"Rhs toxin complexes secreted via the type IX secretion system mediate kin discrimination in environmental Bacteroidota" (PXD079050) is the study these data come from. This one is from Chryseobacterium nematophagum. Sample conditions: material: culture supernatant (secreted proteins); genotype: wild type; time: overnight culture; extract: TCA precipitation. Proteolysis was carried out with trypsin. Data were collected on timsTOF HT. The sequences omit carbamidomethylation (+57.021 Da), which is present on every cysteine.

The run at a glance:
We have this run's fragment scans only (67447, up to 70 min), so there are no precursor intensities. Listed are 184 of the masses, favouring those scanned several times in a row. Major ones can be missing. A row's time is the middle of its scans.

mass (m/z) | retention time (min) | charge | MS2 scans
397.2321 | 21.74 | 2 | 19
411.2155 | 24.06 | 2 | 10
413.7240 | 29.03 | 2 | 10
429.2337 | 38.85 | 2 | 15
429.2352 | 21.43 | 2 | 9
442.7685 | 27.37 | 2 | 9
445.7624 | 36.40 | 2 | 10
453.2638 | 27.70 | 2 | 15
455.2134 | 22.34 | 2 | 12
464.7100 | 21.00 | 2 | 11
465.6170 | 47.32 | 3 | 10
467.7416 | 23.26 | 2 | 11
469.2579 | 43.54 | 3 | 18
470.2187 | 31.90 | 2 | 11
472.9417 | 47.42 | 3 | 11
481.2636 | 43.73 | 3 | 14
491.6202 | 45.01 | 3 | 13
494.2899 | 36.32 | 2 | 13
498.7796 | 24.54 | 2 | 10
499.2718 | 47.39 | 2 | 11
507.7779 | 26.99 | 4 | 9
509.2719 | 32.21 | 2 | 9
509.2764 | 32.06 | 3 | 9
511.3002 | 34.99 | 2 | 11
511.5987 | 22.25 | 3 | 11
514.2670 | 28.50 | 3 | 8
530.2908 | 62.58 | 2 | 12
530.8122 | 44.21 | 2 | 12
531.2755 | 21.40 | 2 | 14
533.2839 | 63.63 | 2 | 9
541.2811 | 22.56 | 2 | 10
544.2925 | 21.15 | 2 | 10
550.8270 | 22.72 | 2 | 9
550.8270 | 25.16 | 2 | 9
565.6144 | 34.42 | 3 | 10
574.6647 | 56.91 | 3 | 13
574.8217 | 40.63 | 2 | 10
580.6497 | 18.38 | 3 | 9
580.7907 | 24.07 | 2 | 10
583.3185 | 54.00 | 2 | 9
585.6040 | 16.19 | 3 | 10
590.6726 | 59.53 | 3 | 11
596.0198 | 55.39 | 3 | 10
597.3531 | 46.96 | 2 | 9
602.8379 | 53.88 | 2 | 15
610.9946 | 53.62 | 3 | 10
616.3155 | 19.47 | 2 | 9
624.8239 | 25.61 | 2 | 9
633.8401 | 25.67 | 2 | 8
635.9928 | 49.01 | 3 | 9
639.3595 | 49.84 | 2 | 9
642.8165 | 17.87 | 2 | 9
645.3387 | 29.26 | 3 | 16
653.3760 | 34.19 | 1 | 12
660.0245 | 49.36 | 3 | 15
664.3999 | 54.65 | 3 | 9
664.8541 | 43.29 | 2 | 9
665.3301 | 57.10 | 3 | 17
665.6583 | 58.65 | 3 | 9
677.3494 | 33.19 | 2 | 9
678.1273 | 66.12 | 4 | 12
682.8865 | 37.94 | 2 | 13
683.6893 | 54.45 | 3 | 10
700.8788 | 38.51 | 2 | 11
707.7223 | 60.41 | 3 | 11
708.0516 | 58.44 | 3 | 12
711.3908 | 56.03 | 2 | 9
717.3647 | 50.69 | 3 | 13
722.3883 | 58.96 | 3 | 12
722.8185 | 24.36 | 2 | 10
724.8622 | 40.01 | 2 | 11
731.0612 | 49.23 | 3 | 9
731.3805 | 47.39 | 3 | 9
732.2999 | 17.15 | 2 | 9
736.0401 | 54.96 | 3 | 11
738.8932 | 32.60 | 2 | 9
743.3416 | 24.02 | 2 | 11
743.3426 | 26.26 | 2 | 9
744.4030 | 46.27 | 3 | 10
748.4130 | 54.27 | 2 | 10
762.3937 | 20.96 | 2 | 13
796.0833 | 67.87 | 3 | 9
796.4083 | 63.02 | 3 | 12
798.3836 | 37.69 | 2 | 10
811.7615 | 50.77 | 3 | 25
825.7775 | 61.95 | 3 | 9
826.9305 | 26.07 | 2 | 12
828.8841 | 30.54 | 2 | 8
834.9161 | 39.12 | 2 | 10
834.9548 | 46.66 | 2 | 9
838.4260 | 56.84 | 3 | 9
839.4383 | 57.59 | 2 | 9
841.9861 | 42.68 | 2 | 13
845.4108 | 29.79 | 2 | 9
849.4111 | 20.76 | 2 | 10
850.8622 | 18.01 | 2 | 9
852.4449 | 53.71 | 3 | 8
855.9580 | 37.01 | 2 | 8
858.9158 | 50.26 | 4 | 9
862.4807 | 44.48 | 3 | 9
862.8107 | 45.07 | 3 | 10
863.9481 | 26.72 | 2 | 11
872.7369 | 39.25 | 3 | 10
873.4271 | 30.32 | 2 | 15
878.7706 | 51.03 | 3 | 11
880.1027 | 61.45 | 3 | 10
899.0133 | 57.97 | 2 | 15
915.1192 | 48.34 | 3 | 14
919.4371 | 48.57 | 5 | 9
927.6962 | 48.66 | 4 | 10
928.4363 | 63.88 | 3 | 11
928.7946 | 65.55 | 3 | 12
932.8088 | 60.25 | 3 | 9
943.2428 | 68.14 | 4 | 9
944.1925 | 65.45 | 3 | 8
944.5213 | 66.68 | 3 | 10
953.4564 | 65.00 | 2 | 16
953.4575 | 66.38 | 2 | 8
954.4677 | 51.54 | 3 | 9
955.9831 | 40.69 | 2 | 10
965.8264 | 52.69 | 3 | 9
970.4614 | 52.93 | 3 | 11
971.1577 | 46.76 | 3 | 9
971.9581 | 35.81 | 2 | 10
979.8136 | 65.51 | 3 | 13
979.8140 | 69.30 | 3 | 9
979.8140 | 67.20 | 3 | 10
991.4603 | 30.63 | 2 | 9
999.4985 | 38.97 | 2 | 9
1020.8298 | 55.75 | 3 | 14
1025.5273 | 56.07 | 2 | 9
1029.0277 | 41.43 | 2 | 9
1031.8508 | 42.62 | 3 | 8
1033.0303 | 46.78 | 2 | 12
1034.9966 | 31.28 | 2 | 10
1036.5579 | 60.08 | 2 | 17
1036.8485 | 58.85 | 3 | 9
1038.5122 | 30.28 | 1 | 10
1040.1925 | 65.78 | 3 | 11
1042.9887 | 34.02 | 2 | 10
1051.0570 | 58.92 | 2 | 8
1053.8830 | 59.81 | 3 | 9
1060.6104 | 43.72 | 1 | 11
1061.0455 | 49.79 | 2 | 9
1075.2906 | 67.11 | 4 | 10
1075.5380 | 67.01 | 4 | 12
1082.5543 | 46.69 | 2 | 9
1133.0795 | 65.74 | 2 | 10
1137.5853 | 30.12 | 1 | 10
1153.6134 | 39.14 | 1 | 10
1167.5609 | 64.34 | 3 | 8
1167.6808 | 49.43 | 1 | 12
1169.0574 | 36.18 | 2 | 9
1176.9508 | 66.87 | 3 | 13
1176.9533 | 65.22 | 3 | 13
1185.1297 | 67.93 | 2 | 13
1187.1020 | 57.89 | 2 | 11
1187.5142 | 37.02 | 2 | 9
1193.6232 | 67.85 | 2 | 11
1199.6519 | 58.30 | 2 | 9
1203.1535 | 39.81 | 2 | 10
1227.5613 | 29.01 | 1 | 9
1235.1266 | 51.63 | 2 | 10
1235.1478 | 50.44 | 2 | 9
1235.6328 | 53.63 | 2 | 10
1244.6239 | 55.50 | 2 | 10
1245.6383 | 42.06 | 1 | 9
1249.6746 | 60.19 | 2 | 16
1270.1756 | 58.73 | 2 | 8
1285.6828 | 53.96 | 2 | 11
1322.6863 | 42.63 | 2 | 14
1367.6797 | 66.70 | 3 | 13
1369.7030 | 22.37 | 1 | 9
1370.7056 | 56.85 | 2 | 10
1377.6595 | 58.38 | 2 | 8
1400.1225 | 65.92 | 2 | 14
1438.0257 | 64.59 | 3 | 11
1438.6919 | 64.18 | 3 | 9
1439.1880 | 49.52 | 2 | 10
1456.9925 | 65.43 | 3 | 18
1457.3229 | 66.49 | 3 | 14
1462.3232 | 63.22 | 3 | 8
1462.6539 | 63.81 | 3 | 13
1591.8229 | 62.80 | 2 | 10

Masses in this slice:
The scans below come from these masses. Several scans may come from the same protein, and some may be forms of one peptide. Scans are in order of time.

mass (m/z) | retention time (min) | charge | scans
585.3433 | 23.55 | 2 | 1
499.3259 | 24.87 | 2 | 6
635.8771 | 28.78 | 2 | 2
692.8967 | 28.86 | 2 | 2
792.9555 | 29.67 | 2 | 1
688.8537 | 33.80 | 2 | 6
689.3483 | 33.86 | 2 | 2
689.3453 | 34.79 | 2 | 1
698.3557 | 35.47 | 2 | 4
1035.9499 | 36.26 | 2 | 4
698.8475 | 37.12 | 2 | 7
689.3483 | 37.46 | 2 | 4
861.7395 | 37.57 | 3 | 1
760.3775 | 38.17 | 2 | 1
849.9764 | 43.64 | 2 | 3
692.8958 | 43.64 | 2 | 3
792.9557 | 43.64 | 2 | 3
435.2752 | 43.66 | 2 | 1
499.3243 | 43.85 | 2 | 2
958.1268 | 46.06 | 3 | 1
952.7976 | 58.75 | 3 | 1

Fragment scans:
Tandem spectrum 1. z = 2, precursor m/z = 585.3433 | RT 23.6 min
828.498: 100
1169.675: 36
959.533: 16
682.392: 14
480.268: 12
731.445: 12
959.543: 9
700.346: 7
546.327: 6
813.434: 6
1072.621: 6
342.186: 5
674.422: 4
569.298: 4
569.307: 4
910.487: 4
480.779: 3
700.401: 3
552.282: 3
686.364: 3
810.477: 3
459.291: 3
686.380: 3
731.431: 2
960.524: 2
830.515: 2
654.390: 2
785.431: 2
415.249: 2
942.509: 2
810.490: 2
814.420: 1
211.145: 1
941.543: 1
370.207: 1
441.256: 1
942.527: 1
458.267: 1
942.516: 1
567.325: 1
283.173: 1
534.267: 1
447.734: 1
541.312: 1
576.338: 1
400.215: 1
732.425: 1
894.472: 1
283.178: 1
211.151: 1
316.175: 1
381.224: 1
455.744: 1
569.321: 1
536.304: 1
Rank 1: PIMPGKSAQIK, probability 99%
Fragment assignments: {"y8+": 828.498, "prec+": 1169.675, "y9+": 959.533, "y9++": 480.268, "y7+": 731.445, "y5+": 546.327, "y10+": 1072.621, "b3+": 342.186, "y6+": 674.422, "int(PGKSAQ)": 569.307, "b9+": 910.487, "y8-H2O+": 810.477, "y4+": 459.291, "y9-NH3+": 942.509, "b2+": 211.145, "int(PGKS)": 370.207, "prec-H2O++": 576.338, "int(PGK)": 283.178, "b9++": 455.744}

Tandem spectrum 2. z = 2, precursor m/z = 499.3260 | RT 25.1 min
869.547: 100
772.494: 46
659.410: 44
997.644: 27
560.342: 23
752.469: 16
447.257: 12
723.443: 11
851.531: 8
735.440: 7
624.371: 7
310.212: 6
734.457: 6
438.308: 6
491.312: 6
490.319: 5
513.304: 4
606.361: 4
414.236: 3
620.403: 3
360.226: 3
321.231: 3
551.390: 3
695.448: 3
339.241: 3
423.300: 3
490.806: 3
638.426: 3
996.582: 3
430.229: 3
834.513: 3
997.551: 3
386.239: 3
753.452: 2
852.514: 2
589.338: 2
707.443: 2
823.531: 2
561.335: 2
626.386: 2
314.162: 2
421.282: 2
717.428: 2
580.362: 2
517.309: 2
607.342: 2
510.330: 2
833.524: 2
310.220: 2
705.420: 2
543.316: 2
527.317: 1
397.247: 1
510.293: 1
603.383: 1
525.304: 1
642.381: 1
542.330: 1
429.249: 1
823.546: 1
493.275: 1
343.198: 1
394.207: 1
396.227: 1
Rank 1: KPLVLSNVK, probability 99%
Fragment assignments: {"y8+": 869.547, "y7+": 772.494, "y6+": 659.410, "prec+": 997.644, "y5+": 560.342, "b7+": 752.469, "y4+": 447.257, "b8+": 851.531, "b7-NH3+": 735.440, "int(PLVLSN)": 624.371, "int(PLV)": 310.212, "b7-H2O+": 734.457, "b4+": 438.308, "prec-H2O++": 490.319, "int(VLSN)": 414.236, "y3+": 360.226, "b3-H2O+": 321.231, "b5+": 551.390, "b3+": 339.241, "int(PLVL)": 423.300, "b6+": 638.426, "y4-NH3+": 430.229, "b8-NH3+": 834.513, "y8-NH3+": 852.514, "b4-NH3+": 421.282, "int(PLVLS)": 510.330, "b8-H2O+": 833.524, "y5-NH3+": 543.316, "y6-NH3+": 642.381, "y5-H2O+": 542.330, "y4-H2O+": 429.249, "a8+": 823.546, "y3-NH3+": 343.198}

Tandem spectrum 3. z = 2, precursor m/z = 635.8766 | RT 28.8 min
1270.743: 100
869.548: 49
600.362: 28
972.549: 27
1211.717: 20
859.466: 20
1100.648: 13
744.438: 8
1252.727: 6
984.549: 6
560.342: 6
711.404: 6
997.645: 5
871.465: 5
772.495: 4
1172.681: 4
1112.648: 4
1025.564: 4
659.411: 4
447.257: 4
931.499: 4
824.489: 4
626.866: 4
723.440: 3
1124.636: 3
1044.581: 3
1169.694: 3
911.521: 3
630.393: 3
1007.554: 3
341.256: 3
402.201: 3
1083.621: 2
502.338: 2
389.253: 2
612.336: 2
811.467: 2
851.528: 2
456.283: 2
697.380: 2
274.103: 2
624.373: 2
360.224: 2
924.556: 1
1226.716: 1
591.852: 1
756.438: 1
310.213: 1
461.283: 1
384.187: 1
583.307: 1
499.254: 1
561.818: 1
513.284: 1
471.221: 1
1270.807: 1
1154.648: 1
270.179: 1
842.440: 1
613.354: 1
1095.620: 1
Compared with scan 2, the neutral mass is about 273.10 Da heavier. Recurring here: that scan's y3+, y4+, y5+, y6+, y7+ and y8+. Shifted by that mass: scan 2's b3+ to 612.336 (b6+ here), b4+ to 711.404 (b7+ here), b5+ to 824.489 (b8+ here), b6+ to 911.521 (b9+ here), b7+ to 1025.564 (b10+ here).
Rank 1: TGDKPLVLSNVK, probability 99%
Fragment assignments: {"prec+": 1270.743, "y8+": 869.548, "y5+": 560.342, "b7+": 711.404, "y9+": 997.645, "y7+": 772.495, "b10+": 1025.564, "y6+": 659.411, "y4+": 447.257, "b8+": 824.489, "prec-H2O++": 626.866, "b11+": 1124.636, "y11+": 1169.694, "b9+": 911.521, "b10-H2O+": 1007.554, "b4+": 402.201, "b6+": 612.336, "y8-H2O+": 851.528, "b3+": 274.103, "int(PLVLSN)": 624.373, "y3+": 360.224, "int(PLV)": 310.213, "b4-H2O+": 384.187, "b5+": 499.254, "b10++": 513.284}

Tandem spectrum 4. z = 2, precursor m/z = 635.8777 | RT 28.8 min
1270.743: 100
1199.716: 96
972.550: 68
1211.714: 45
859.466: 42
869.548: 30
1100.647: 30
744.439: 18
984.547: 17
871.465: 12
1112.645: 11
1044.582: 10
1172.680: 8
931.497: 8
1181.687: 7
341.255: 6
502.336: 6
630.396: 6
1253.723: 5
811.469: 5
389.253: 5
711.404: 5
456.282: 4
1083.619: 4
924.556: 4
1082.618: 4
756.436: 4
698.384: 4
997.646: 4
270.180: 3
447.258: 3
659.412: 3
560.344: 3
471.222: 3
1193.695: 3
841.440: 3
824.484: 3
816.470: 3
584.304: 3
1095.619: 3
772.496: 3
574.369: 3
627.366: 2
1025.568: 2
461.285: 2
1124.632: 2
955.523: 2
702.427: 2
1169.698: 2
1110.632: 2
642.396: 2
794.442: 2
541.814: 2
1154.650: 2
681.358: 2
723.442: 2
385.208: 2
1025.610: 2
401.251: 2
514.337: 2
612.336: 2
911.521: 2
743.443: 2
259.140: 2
The same precursor as scan 3 and at about the same time. Recurring here: scan 3's b11+, y4+, y5+, y6+, y7+, y8+, y9+ and y11+.
Rank 1: TGDKPLVLSNVK, probability 90%
Fragment assignments: {"prec+": 1270.743, "y8+": 869.548, "b7+": 711.404, "y9+": 997.646, "y4+": 447.258, "y6+": 659.412, "y5+": 560.344, "b8+": 824.484, "y7+": 772.496, "prec-NH3++": 627.366, "b10+": 1025.568, "b11+": 1124.632, "y11+": 1169.698, "b6+": 612.336, "b9+": 911.521}

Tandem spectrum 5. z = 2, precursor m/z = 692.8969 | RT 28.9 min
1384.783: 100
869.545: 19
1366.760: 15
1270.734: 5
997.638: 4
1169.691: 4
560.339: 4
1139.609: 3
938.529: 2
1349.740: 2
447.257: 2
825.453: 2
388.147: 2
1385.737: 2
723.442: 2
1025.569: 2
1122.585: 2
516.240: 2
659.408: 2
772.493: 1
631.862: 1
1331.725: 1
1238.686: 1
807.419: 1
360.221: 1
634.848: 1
Compared with scan 4, the neutral mass is about 114.04 Da heavier. Recurring here: that scan's y4+, y5+, y6+, y7+, y8+, y9+ and y11+. Moved by the same mass: that scan's b7+ to 825.453 (b8+ here), b8+ to 938.529 (b9+ here), b9+ to 1025.569 (b10+ here), b10+ to 1139.609 (b11+ here), b11+ to 1238.686 (b12+ here).
Rank 1: NTGDKPLVLSNVK, probability 99%
Fragment assignments: {"prec+": 1384.783, "y8+": 869.545, "y12+": 1270.734, "y9+": 997.638, "y11+": 1169.691, "y5+": 560.339, "b11+": 1139.609, "b9+": 938.529, "y4+": 447.257, "b8+": 825.453, "b4+": 388.147, "b10+": 1025.569, "b11-NH3+": 1122.585, "b5+": 516.240, "y6+": 659.408, "y7+": 772.493, "b12+": 1238.686, "y3+": 360.221}

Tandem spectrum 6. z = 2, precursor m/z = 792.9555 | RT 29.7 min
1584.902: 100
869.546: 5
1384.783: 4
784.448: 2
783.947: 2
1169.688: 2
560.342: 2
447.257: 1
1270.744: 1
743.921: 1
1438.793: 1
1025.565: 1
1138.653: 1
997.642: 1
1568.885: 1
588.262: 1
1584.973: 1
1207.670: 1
Against scan 5, the neutral mass is about 200.12 Da heavier. Recurring here: that scan's y4+, y5+, y8+, y9+, y11+ and y12+. Shifted by that mass: that scan's b4+ to 588.262 (b6+ here), b8+ to 1025.565 (b10+ here), b9+ to 1138.653 (b11+ here), b12+ to 1438.793 (b14+ here).
Rank 1: VTNTGDKPLVLSNVK, probability 99%
Fragment assignments: {"prec+": 1584.902, "y8+": 869.546, "y13+": 1384.783, "prec-H2O++ iso1": 784.448, "prec-H2O++": 783.947, "y11+": 1169.688, "y5+": 560.342, "y4+": 447.257, "y12+": 1270.744, "b14+": 1438.793, "b10+": 1025.565, "b11+": 1138.653, "y9+": 997.642, "b6+": 588.262, "b12-H2O+": 1207.670}

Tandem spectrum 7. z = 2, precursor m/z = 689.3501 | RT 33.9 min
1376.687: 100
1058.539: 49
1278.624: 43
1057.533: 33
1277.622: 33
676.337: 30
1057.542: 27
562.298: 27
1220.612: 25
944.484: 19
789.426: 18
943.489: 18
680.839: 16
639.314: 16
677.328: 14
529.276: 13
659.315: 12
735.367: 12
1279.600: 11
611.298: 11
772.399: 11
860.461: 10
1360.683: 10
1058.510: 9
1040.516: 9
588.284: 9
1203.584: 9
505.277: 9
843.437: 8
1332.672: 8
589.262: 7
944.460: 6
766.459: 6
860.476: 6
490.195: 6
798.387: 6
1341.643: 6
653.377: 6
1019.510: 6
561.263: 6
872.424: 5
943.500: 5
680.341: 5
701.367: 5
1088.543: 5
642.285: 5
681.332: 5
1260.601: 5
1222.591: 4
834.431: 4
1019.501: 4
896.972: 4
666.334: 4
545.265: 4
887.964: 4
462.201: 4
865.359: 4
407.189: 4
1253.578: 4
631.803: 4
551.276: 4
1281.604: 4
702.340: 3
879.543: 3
Rank 1: VGYNTAIN(-nh3)GPFNK, probability 40%; or VGYN(-nh3)TAINGPFNK, probability 25%
These differ only in where the modification sits.
Fragment assignments (best match): {"y12+": 1278.624, "y5+": 562.298, "y9+": 944.484, "y6+": 659.315, "y11++": 611.298, "y7+": 772.399, "y10-H2O+": 1040.516, "y11-H2O+": 1203.584, "y4+": 505.277, "y8+": 843.437, "b6-NH3+": 589.262, "prec-H2O++": 680.341, "b7-H2O+": 701.367, "y6-NH3+": 642.285, "y12-H2O+": 1260.601, "b7-NH3+": 702.340}

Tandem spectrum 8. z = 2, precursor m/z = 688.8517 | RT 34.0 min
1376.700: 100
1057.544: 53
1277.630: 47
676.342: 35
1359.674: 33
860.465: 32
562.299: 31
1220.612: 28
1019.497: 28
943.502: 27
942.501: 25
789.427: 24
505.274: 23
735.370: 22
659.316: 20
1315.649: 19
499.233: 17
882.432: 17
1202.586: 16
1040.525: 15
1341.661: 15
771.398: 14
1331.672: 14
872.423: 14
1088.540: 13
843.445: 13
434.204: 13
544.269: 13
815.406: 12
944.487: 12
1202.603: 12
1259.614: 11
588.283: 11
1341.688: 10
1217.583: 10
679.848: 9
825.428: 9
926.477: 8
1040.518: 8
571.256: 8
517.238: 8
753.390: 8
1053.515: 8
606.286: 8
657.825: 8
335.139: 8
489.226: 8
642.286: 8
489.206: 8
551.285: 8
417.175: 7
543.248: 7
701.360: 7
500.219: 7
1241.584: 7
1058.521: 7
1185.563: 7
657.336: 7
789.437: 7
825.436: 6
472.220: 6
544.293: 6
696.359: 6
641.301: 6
Rank 1: VGYNT(-h2o)AINGPFNK, probability 90%
Fragment assignments: {"prec+": 1376.700, "y10+": 1057.544, "y12+": 1277.630, "y6+": 676.342, "y8+": 860.465, "y5+": 562.299, "y11+": 1220.612, "y9+": 943.502, "y7+": 789.427, "y4+": 505.274, "y6-NH3+": 659.316, "b5-H2O+": 499.233, "b9+": 872.423, "y8-NH3+": 843.445, "b4+": 434.204, "b8+": 815.406, "y11-H2O+": 1202.603, "y12-H2O+": 1259.614, "b6+": 588.283, "prec-H2O++": 679.848, "y9-NH3+": 926.477, "y10-NH3+": 1040.518, "b6-NH3+": 571.256, "b5+": 517.238, "b4-NH3+": 417.175, "b7+": 701.360, "b5-NH3+": 500.219}

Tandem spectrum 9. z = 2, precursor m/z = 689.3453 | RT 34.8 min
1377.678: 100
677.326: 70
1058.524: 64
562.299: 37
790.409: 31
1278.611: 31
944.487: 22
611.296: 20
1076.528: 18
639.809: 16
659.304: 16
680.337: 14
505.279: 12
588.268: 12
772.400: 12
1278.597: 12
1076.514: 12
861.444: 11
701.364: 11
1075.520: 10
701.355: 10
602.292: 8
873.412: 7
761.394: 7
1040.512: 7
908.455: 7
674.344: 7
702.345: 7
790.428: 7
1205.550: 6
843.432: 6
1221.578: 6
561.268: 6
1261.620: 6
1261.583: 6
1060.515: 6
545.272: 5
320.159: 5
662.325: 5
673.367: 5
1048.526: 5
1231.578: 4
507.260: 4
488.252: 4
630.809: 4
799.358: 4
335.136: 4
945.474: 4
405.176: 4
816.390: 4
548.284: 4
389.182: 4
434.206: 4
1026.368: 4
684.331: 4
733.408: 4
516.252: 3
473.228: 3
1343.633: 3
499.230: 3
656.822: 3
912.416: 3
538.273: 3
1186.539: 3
Compared with scan 8, this peptide measures about 0.99 Da heavier. Recurring here: that scan's b4+, y4+ and y5+. Shifted by that mass: scan 8's b8+ to 816.390, b9+ to 873.412, y9+ to 944.487, y10+ to 1058.524, y11+ to 1221.578.
Rank 1: VGYNTAIN(-nh3)GPFNK, probability 75%
Fragment assignments: {"prec+": 1377.678, "y10+": 1058.524, "y5+": 562.299, "y12+": 1278.611, "y9+": 944.487, "y11++": 611.296, "y12++": 639.809, "y6+": 659.304, "prec-H2O++": 680.337, "y4+": 505.279, "b6-H2O+": 588.268, "y7+": 772.400, "b7-H2O+": 701.364, "y11-H2O++": 602.292, "b9+": 873.412, "y10-H2O+": 1040.512, "b7-NH3+": 702.345, "y8+": 843.432, "y11+": 1221.578, "y12-NH3+": 1261.583, "y5-NH3+": 545.272, "b3+": 320.159, "b12+": 1231.578, "y4-NH3+": 488.252, "y12-H2O++": 630.809, "b8-NH3+": 799.358, "int(GYN)": 335.136, "b8+": 816.390, "b4+": 434.206}

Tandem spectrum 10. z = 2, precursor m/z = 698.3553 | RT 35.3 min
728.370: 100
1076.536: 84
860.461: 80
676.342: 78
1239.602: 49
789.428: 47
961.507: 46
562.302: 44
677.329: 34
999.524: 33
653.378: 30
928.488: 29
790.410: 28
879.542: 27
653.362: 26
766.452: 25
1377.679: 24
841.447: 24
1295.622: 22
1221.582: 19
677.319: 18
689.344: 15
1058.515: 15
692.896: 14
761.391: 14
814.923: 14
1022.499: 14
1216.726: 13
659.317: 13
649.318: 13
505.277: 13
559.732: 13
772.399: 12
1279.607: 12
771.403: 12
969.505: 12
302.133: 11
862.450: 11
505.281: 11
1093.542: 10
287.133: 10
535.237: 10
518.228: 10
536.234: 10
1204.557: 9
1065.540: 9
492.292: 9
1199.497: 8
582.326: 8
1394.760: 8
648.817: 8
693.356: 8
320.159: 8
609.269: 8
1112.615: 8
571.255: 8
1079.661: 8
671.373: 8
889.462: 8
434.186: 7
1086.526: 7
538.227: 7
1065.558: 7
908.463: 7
Against scan 8, the neutral mass is about 19.01 Da heavier. The peaks in common include that scan's y4+, y5+, y6+, y7+ and y8+. Shifted by that mass: that scan's b5+ to 536.234, y10+ to 1076.536, y11+ to 1239.602.
Rank 1: VGYN(deam)TAINGPFNK, probability 99%
Fragment assignments: {"y10+": 1076.536, "y8+": 860.461, "y6+": 676.342, "y11+": 1239.602, "y7+": 789.428, "y9+": 961.507, "y5+": 562.302, "y11-H2O+": 1221.582, "prec-H2O++": 689.344, "y10-H2O+": 1058.515, "y6-NH3+": 659.317, "y4+": 505.277, "y7-NH3+": 772.399, "y12-NH3+": 1279.607, "b5-H2O+": 518.228, "b5+": 536.234, "y12++": 648.817, "b3+": 320.159}

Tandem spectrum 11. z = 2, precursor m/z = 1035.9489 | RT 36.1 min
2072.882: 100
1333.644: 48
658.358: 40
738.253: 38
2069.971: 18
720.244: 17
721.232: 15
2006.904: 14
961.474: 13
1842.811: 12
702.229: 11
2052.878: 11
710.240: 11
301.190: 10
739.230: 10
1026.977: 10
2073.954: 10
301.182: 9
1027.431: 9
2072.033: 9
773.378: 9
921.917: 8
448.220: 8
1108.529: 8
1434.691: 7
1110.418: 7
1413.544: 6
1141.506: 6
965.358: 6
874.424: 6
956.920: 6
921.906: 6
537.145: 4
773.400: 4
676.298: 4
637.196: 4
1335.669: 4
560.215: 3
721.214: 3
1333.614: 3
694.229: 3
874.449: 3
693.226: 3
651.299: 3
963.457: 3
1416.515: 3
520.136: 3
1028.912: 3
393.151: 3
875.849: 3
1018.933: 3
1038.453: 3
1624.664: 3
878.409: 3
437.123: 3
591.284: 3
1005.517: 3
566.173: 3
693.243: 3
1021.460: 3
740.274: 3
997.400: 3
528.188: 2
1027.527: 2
Rank 1: ASCGCTTPQFSTDPIM(ox)PGK, probability 99%
Fragment assignments: {"y12+": 1333.644, "y6+": 658.358, "b7+": 738.253, "b7-H2O+": 720.244, "y9+": 961.474, "y3+": 301.190, "prec-NH3++": 1027.431, "y7+": 773.378, "y4+": 448.220, "y10+": 1108.529, "y13+": 1434.691, "b10+": 1110.418, "b13+": 1413.544, "y8+": 874.424, "y17++": 956.920, "b6+": 637.196}

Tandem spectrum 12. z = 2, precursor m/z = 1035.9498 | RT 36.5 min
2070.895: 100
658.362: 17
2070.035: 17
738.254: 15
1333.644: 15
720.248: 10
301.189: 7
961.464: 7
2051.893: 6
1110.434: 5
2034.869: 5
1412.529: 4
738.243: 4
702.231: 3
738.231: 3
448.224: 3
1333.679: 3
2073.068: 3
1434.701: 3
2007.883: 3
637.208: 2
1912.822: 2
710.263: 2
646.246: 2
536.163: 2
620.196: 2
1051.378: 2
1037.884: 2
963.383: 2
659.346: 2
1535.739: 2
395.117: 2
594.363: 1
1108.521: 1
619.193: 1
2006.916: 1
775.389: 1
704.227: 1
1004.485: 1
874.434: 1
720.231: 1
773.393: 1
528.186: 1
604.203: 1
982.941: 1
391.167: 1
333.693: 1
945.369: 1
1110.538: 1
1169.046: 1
The same precursor as scan 11 and at about the same time. Shared peaks include that scan's y4+, y6+, y7+, y8+, y9+, y10+, y12+ and y13+.
Rank 1: ASCGCTTPQFSTDPIM(ox)PGK, probability 99%
Fragment assignments: {"prec+": 2070.895, "y6+": 658.362, "b7+": 738.254, "y12+": 1333.644, "b7-H2O+": 720.248, "y3+": 301.189, "y9+": 961.464, "b10+": 1110.434, "y4+": 448.224, "y13+": 1434.701, "b6+": 637.208, "y17+": 1912.822, "a7+": 710.263, "b5+": 536.163, "b9+": 963.383, "y14+": 1535.739, "y6-CH4SO+": 594.363, "y10+": 1108.521, "b6-H2O+": 619.193, "y8+": 874.434, "y7+": 773.393, "b9-H2O+": 945.369}

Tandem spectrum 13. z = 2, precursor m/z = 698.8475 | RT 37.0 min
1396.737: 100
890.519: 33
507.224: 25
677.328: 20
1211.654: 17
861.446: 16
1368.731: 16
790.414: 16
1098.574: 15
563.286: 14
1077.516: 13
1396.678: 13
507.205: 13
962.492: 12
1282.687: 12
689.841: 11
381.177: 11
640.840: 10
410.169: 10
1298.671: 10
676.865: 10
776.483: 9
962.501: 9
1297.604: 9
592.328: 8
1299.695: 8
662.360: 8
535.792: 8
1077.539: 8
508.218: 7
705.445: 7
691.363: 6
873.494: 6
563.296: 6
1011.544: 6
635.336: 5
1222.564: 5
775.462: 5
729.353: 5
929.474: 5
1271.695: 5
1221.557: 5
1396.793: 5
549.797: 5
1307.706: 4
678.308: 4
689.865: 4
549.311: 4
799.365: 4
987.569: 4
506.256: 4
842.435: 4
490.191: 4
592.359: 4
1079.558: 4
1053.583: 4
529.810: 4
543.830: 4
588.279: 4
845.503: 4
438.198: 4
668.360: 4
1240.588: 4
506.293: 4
Relative to scan 10, the neutral mass is about 0.98 Da heavier. Moved by the same mass: scan 10's y4+ to 506.256, y5+ to 563.286, y6+ to 677.328, y7+ to 790.414, y8+ to 861.446.
Rank 1: VGYN(deam)TAINGPFN(deam)K, probability 95%
Fragment assignments: {"y6+": 677.328, "y8+": 861.446, "y7+": 790.414, "y5+": 563.286, "y10+": 1077.516, "prec+": 1396.678, "y9+": 962.492, "prec-H2O++": 689.841, "y12+": 1297.604, "y11-H2O+": 1222.564, "y4+": 506.256, "y11+": 1240.588}

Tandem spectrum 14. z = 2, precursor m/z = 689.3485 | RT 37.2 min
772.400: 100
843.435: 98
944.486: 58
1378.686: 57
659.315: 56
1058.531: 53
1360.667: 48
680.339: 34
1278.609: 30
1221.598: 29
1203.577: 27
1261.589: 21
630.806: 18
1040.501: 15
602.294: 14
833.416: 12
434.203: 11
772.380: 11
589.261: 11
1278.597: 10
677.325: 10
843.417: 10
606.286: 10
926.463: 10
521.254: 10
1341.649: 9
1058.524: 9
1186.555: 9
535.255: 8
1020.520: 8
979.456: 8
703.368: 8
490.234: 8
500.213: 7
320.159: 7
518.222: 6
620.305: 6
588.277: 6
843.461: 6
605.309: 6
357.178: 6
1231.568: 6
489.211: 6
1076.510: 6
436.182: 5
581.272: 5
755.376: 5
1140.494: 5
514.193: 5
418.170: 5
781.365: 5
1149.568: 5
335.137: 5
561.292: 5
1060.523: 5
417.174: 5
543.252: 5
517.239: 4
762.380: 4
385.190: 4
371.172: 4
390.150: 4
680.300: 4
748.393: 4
Relative to scan 8, the neutral mass is about 0.99 Da heavier. Recurring here: that scan's b4+. Shifted by that mass: that scan's y9+ to 944.486, y10+ to 1058.524, y11+ to 1221.598, y12+ to 1278.609.
Rank 1: VGYNTAINGPFN(-nh3)K, probability 60%; or VGYNTAIN(-nh3)GPFNK, probability 10%
These differ only in where the modification sits.
Fragment assignments (best match): {"y7+": 772.400, "y8+": 843.435, "y9+": 944.486, "y6+": 659.315, "prec-H2O++": 680.339, "y12+": 1278.609, "y11+": 1221.598, "y11-H2O+": 1203.577, "y12-NH3+": 1261.589, "y12-H2O++": 630.806, "y11-H2O++": 602.294, "b8+": 833.416, "b4+": 434.203, "b6-NH3+": 589.261, "b6+": 606.286, "y9-H2O+": 926.463, "y10-NH3++": 521.254, "y10+": 1058.524, "b5+": 535.255, "b3+": 320.159, "b5-NH3+": 518.222, "b6-H2O+": 588.277, "b12+": 1231.568, "int(GYNT)": 436.182, "y7-NH3+": 755.376, "int(GYN)": 335.137, "b4-NH3+": 417.174, "b5-H2O+": 517.239}

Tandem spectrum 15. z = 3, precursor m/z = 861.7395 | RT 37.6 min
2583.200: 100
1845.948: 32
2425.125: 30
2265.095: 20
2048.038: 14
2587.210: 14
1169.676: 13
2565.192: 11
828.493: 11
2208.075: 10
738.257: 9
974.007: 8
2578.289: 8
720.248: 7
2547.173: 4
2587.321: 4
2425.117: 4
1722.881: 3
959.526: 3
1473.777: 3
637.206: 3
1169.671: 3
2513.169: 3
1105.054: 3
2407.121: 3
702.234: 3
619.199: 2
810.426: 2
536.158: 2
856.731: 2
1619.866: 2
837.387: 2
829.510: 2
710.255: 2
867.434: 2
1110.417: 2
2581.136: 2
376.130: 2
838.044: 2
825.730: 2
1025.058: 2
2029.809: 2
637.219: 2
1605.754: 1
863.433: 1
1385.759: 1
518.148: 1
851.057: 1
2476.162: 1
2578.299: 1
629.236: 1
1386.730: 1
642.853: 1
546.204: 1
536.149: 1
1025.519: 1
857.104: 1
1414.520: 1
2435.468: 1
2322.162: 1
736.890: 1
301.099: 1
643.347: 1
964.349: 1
Against scan 12, this peptide measures about 512.31 Da heavier. Recurring here: that scan's b5+, b6+ and b7+. Shifted by that mass: that scan's y12+ to 1845.948 (y17+ here), y14+ to 2048.038 (y19+ here), y17+ to 2425.117 (y22+ here).
Rank 1: ASCGCTTPQ(deam)FSTDPIMPGKSAQIK, probability 98%
Fragment assignments: {"prec+": 2583.200, "y17+": 1845.948, "y21+": 2265.095, "y19+": 2048.038, "y8+": 828.493, "y20+": 2208.075, "b7+": 738.257, "y18++": 974.007, "b7-H2O+": 720.248, "y22+": 2425.117, "y9+": 959.526, "b6+": 637.206, "y11+": 1169.671, "y22-H2O+": 2407.121, "b6-H2O+": 619.199, "y15++": 810.426, "b5+": 536.158, "y15+": 1619.866, "a7+": 710.255, "b4+": 376.130, "y13+": 1385.759, "b5-H2O+": 518.148, "y12++": 642.853, "b13+": 1414.520, "y14++": 736.890, "b3-H2O+": 301.099, "b9+": 964.349}

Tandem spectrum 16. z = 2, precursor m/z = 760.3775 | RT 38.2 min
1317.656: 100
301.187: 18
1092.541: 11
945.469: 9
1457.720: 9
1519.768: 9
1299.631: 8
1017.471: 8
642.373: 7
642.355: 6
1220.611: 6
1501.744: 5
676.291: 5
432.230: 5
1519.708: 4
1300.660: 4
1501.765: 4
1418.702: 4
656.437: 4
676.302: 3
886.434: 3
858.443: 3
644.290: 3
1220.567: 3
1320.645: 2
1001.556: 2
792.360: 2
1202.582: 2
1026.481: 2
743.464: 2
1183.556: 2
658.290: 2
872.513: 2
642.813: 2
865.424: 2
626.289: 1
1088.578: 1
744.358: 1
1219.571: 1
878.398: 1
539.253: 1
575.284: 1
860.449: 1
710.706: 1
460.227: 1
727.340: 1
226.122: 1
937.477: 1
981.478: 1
Rank 1: TTPQFSTDPIMPGK, probability 99%
Fragment assignments: {"y12+": 1317.656, "y3+": 301.187, "y10+": 1092.541, "y9+": 945.469, "y12-H2O+": 1299.631, "y6+": 642.373, "y11+": 1220.611, "y4+": 432.230, "y13+": 1418.702, "y8+": 858.443, "y11-H2O+": 1202.582, "b11+": 1219.571, "b8+": 878.398, "b5+": 575.284, "int(PQ)": 226.122}

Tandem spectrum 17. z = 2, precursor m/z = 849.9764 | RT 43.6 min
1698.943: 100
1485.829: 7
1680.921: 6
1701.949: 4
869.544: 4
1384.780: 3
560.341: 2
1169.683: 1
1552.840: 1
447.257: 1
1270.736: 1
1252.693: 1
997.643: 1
Relative to scan 6, the neutral mass is about 114.04 Da heavier. The peaks in common include that scan's y4+, y5+, y8+, y9+, y11+, y12+ and y13+. Shifted by that mass: that scan's b11+ to 1252.693 (b12+ here), b14+ to 1552.840 (b15+ here).
Rank 1: NVTNTGDKPLVLSNVK, probability 99%
Fragment assignments: {"prec+": 1698.943, "y14+": 1485.829, "y8+": 869.544, "y13+": 1384.780, "y5+": 560.341, "y11+": 1169.683, "b15+": 1552.840, "y4+": 447.257, "y12+": 1270.736, "b12+": 1252.693, "y9+": 997.643}

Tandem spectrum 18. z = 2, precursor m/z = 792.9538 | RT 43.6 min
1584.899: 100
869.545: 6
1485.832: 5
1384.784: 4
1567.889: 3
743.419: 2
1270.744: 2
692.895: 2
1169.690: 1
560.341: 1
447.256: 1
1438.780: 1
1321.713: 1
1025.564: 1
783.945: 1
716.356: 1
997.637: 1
The same precursor as scan 6, but 14 min later. The peaks in common include that scan's b14+, y4+, y5+, y8+, y9+, y11+, y12+ and y13+.
Rank 1: VTNTGDKPLVLSNVK, probability 99%
Fragment assignments: {"prec+": 1584.899, "y8+": 869.545, "y14+": 1485.832, "y13+": 1384.784, "y14++": 743.419, "y12+": 1270.744, "y13++": 692.895, "y11+": 1169.690, "y5+": 560.341, "y4+": 447.256, "b14+": 1438.780, "b13-H2O+": 1321.713, "b10+": 1025.564, "prec-H2O++": 783.945, "b7+": 716.356, "y9+": 997.637}

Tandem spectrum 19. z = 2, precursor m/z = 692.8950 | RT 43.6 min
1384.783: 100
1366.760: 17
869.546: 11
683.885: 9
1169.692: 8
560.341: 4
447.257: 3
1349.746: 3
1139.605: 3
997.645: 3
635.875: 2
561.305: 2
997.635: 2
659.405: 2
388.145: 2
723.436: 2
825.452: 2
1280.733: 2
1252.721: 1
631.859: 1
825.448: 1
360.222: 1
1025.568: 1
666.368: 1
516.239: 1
The same precursor as scan 5, but 15 min later. Recurring here: scan 5's b11+, y3+, y4+, y5+, y6+, y8+, y9+ and y11+.
Rank 1: NTGDKPLVLSNVK, probability 99%
Fragment assignments: {"prec+": 1384.783, "y8+": 869.546, "prec-H2O++": 683.885, "y11+": 1169.692, "y5+": 560.341, "y4+": 447.257, "b11+": 1139.605, "y9+": 997.645, "y12++": 635.875, "b11-H2O++": 561.305, "y6+": 659.405, "b4+": 388.145, "y12-H2O+": 1252.721, "b8+": 825.448, "y3+": 360.222, "b10+": 1025.568, "b5+": 516.239}

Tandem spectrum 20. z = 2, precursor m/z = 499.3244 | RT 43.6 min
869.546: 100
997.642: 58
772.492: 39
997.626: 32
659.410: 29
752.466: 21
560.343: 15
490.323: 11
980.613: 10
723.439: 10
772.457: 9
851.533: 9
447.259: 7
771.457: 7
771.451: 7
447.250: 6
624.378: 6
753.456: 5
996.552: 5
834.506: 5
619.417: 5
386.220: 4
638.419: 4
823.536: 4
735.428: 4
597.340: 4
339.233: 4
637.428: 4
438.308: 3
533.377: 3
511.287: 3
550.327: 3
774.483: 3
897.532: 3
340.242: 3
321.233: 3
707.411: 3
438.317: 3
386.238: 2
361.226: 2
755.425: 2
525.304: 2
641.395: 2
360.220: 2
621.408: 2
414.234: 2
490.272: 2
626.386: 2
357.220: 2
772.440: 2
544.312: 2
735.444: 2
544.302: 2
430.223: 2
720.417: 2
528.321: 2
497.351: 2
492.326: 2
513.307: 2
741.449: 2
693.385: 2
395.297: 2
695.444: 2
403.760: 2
Same precursor as scan 2, but 19 min later. The peaks in common include that scan's b7+, b8+, y3+, y4+, y5+, y6+, y7+ and y8+.
Rank 1: KPLVLSNVK, probability 99%
Fragment assignments: {"y8+": 869.546, "prec+": 997.642, "y7+": 772.492, "y6+": 659.410, "b7+": 752.466, "y5+": 560.343, "prec-H2O++": 490.323, "b8+": 851.533, "y4+": 447.259, "b8-NH3+": 834.506, "b6+": 638.419, "a8+": 823.536, "b3+": 339.233, "b4+": 438.308, "b5-H2O+": 533.377, "b3-H2O+": 321.233, "y6-H2O+": 641.395, "y3+": 360.220, "int(VLSN)": 414.234, "b7-NH3+": 735.444, "y4-NH3+": 430.223}

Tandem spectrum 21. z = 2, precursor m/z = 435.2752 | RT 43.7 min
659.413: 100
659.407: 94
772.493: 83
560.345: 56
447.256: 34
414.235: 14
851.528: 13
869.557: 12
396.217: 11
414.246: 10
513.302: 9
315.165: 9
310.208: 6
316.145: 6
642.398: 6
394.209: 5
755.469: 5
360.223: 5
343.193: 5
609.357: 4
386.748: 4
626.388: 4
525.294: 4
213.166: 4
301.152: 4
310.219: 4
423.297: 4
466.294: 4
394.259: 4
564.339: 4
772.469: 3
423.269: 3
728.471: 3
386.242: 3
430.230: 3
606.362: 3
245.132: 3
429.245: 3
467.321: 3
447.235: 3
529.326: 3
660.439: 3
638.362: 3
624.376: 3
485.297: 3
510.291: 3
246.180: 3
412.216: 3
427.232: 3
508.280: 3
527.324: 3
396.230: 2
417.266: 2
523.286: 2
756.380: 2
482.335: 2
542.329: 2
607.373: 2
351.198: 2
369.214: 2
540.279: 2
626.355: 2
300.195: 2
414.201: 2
Against scan 20, this peptide measures about 128.10 Da lighter. The peaks in common include that scan's y3+, y4+, y5+, y6+ and y7+. Shifted by that mass: that scan's b4+ to 310.208 (b3+ here), b7+ to 624.376 (b6+ here).
Rank 1: PLVLSNVK, probability 99%
Fragment assignments: {"y6+": 659.407, "y7+": 772.493, "y5+": 560.345, "y4+": 447.256, "int(VLSN)": 414.235, "int(LSN)": 315.165, "b3+": 310.208, "y7-NH3+": 755.469, "y3+": 360.223, "y3-NH3+": 343.193, "y7++": 386.748, "int(SNV)": 301.152, "b4+": 423.297, "y4-NH3+": 430.230, "b6-H2O+": 606.362, "y4-H2O+": 429.245, "b6+": 624.376, "y2+": 246.180, "y5-H2O+": 542.329}

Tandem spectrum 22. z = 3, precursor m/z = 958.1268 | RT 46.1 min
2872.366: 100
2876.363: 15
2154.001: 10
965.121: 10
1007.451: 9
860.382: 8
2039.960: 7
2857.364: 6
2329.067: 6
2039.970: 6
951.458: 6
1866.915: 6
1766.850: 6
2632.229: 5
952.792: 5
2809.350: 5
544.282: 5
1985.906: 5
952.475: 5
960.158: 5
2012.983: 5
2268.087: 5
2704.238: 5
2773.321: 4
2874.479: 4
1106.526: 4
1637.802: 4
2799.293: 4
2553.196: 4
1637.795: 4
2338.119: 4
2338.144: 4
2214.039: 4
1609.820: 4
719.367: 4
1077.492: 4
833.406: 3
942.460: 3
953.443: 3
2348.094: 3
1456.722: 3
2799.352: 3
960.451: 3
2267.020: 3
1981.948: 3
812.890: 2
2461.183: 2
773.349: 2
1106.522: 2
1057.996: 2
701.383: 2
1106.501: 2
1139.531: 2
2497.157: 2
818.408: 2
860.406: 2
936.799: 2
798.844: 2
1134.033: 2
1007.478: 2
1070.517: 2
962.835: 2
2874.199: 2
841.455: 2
Rank 1: VGYNTAIN(deam)GPFNKM(ox)IEVFSNDPANSR, probability 45%; or VGYNTAINGPFN(deam)KM(ox)IEVFSNDPANSR, probability 45%
These differ only in where the modification sits.
Fragment assignments (best match): {"prec+": 2872.366, "y19+": 2154.001, "y9+": 1007.451, "y8+": 860.382, "b21+": 2329.067, "y16-H2O+": 1866.915, "b16+": 1766.850, "y5+": 544.282, "b18+": 2012.983, "y25+": 2773.321, "b15+": 1637.802, "y23+": 2553.196, "y21+": 2338.119, "b20+": 2214.039, "b7+": 719.367, "y19++": 1077.492, "y17+": 1981.948, "y7+": 773.349, "y10+": 1106.522, "b23+": 2497.157, "y15-H2O++": 860.406, "y20++": 1134.033}

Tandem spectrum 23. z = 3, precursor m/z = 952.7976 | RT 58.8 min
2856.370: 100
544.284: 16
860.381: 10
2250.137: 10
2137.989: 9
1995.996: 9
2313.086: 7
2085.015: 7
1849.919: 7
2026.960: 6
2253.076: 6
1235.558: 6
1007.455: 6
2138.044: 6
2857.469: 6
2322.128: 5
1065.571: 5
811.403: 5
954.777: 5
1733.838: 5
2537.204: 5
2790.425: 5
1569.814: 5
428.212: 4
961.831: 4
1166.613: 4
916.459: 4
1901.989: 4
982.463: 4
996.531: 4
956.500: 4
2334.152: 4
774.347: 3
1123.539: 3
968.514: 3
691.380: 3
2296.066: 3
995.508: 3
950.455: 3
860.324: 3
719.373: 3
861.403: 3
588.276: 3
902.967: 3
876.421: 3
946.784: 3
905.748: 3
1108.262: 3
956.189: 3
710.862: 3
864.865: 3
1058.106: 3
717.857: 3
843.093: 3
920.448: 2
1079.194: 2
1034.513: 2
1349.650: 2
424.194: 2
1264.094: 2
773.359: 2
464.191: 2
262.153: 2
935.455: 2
Rank 1: VGYNTAIN(deam)GPFNKMIEVFSNDPANSR, probability 55%; or VGYNTAINGPFN(deam)KMIEVFSNDPANSR, probability 15%
These differ only in where the modification sits.
Fragment assignments (best match): {"prec+": 2856.370, "y5+": 544.284, "y8+": 860.381, "y19+": 2137.989, "b21+": 2313.086, "b17+": 1849.919, "y11+": 1235.558, "y9+": 1007.455, "y21+": 2322.128, "b15++": 811.403, "b16-NH3+": 1733.838, "y23+": 2537.204, "b17-H2O++": 916.459, "a7+": 691.380, "b21-NH3+": 2296.066, "b7+": 719.373, "y15++": 861.403, "b6-H2O+": 588.276, "prec-H2O+++": 946.784, "y7+": 773.359, "y2+": 262.153}

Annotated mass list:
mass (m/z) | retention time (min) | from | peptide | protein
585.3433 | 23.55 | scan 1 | PIMPGKSAQIK | DUF1573 domain-containing protein (A0A3M7LBB2)
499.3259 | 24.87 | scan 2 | KPLVLSNVK | DUF1573 domain-containing protein (A0A3M7LBB2)
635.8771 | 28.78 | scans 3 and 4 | TGDKPLVLSNVK | DUF1573 domain-containing protein (A0A3M7LBB2)
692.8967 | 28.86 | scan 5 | NTGDKPLVLSNVK | DUF1573 domain-containing protein (A0A3M7LBB2)
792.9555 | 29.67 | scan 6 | VTNTGDKPLVLSNVK | DUF1573 domain-containing protein (A0A3M7LBB2)
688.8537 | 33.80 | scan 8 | VGYNT(-h2o)AINGPFNK | DUF1573 domain-containing protein (A0A3M7LBB2)
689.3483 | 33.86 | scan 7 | VGYNTAIN(-nh3)GPFNK (only a guess) | DUF1573 domain-containing protein (A0A3M7LBB2), if the peptide is right
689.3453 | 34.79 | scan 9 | VGYNTAIN(-nh3)GPFNK (uncertain) | DUF1573 domain-containing protein (A0A3M7LBB2), if the peptide is right
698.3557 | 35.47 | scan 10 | VGYN(deam)TAINGPFNK | DUF1573 domain-containing protein (A0A3M7LBB2)
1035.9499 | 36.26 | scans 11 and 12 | ASCGCTTPQFSTDPIM(ox)PGK | DUF1573 domain-containing protein (A0A3M7LBB2)
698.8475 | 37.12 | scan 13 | VGYN(deam)TAINGPFN(deam)K | DUF1573 domain-containing protein (A0A3M7LBB2)
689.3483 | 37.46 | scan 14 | VGYNTAINGPFN(-nh3)K (uncertain) | DUF1573 domain-containing protein (A0A3M7LBB2), if the peptide is right
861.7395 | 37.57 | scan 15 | ASCGCTTPQ(deam)FSTDPIMPGKSAQIK | DUF1573 domain-containing protein (A0A3M7LBB2)
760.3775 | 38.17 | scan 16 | TTPQFSTDPIMPGK | DUF1573 domain-containing protein (A0A3M7LBB2)
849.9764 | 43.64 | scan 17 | NVTNTGDKPLVLSNVK | DUF1573 domain-containing protein (A0A3M7LBB2)
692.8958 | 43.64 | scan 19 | NTGDKPLVLSNVK | DUF1573 domain-containing protein (A0A3M7LBB2)
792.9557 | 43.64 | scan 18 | VTNTGDKPLVLSNVK | DUF1573 domain-containing protein (A0A3M7LBB2)
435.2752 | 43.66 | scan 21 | PLVLSNVK | DUF1573 domain-containing protein (A0A3M7LBB2)
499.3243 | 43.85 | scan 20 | KPLVLSNVK | DUF1573 domain-containing protein (A0A3M7LBB2)
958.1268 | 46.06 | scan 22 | VGYNTAIN(deam)GPFNKM(ox)IEVFSNDPANSR (site uncertain) | DUF1573 domain-containing protein (A0A3M7LBB2)
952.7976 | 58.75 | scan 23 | VGYNTAIN(deam)GPFNKMIEVFSNDPANSR (uncertain) | DUF1573 domain-containing protein (A0A3M7LBB2), if the peptide is right

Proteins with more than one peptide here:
- Scans 1, 2, 3, 4, 5, 6, 8, 10, 11, 12, 13, 15, 16, 17, 18, 19, 20, 21 and 22: 12 peptides of DUF1573 domain-containing protein (D1632_06425, A0A3M7LBB2). These scans cover residues 45-110 of its 149 residues. Scans 7, 9, 14 and 23 may belong here too.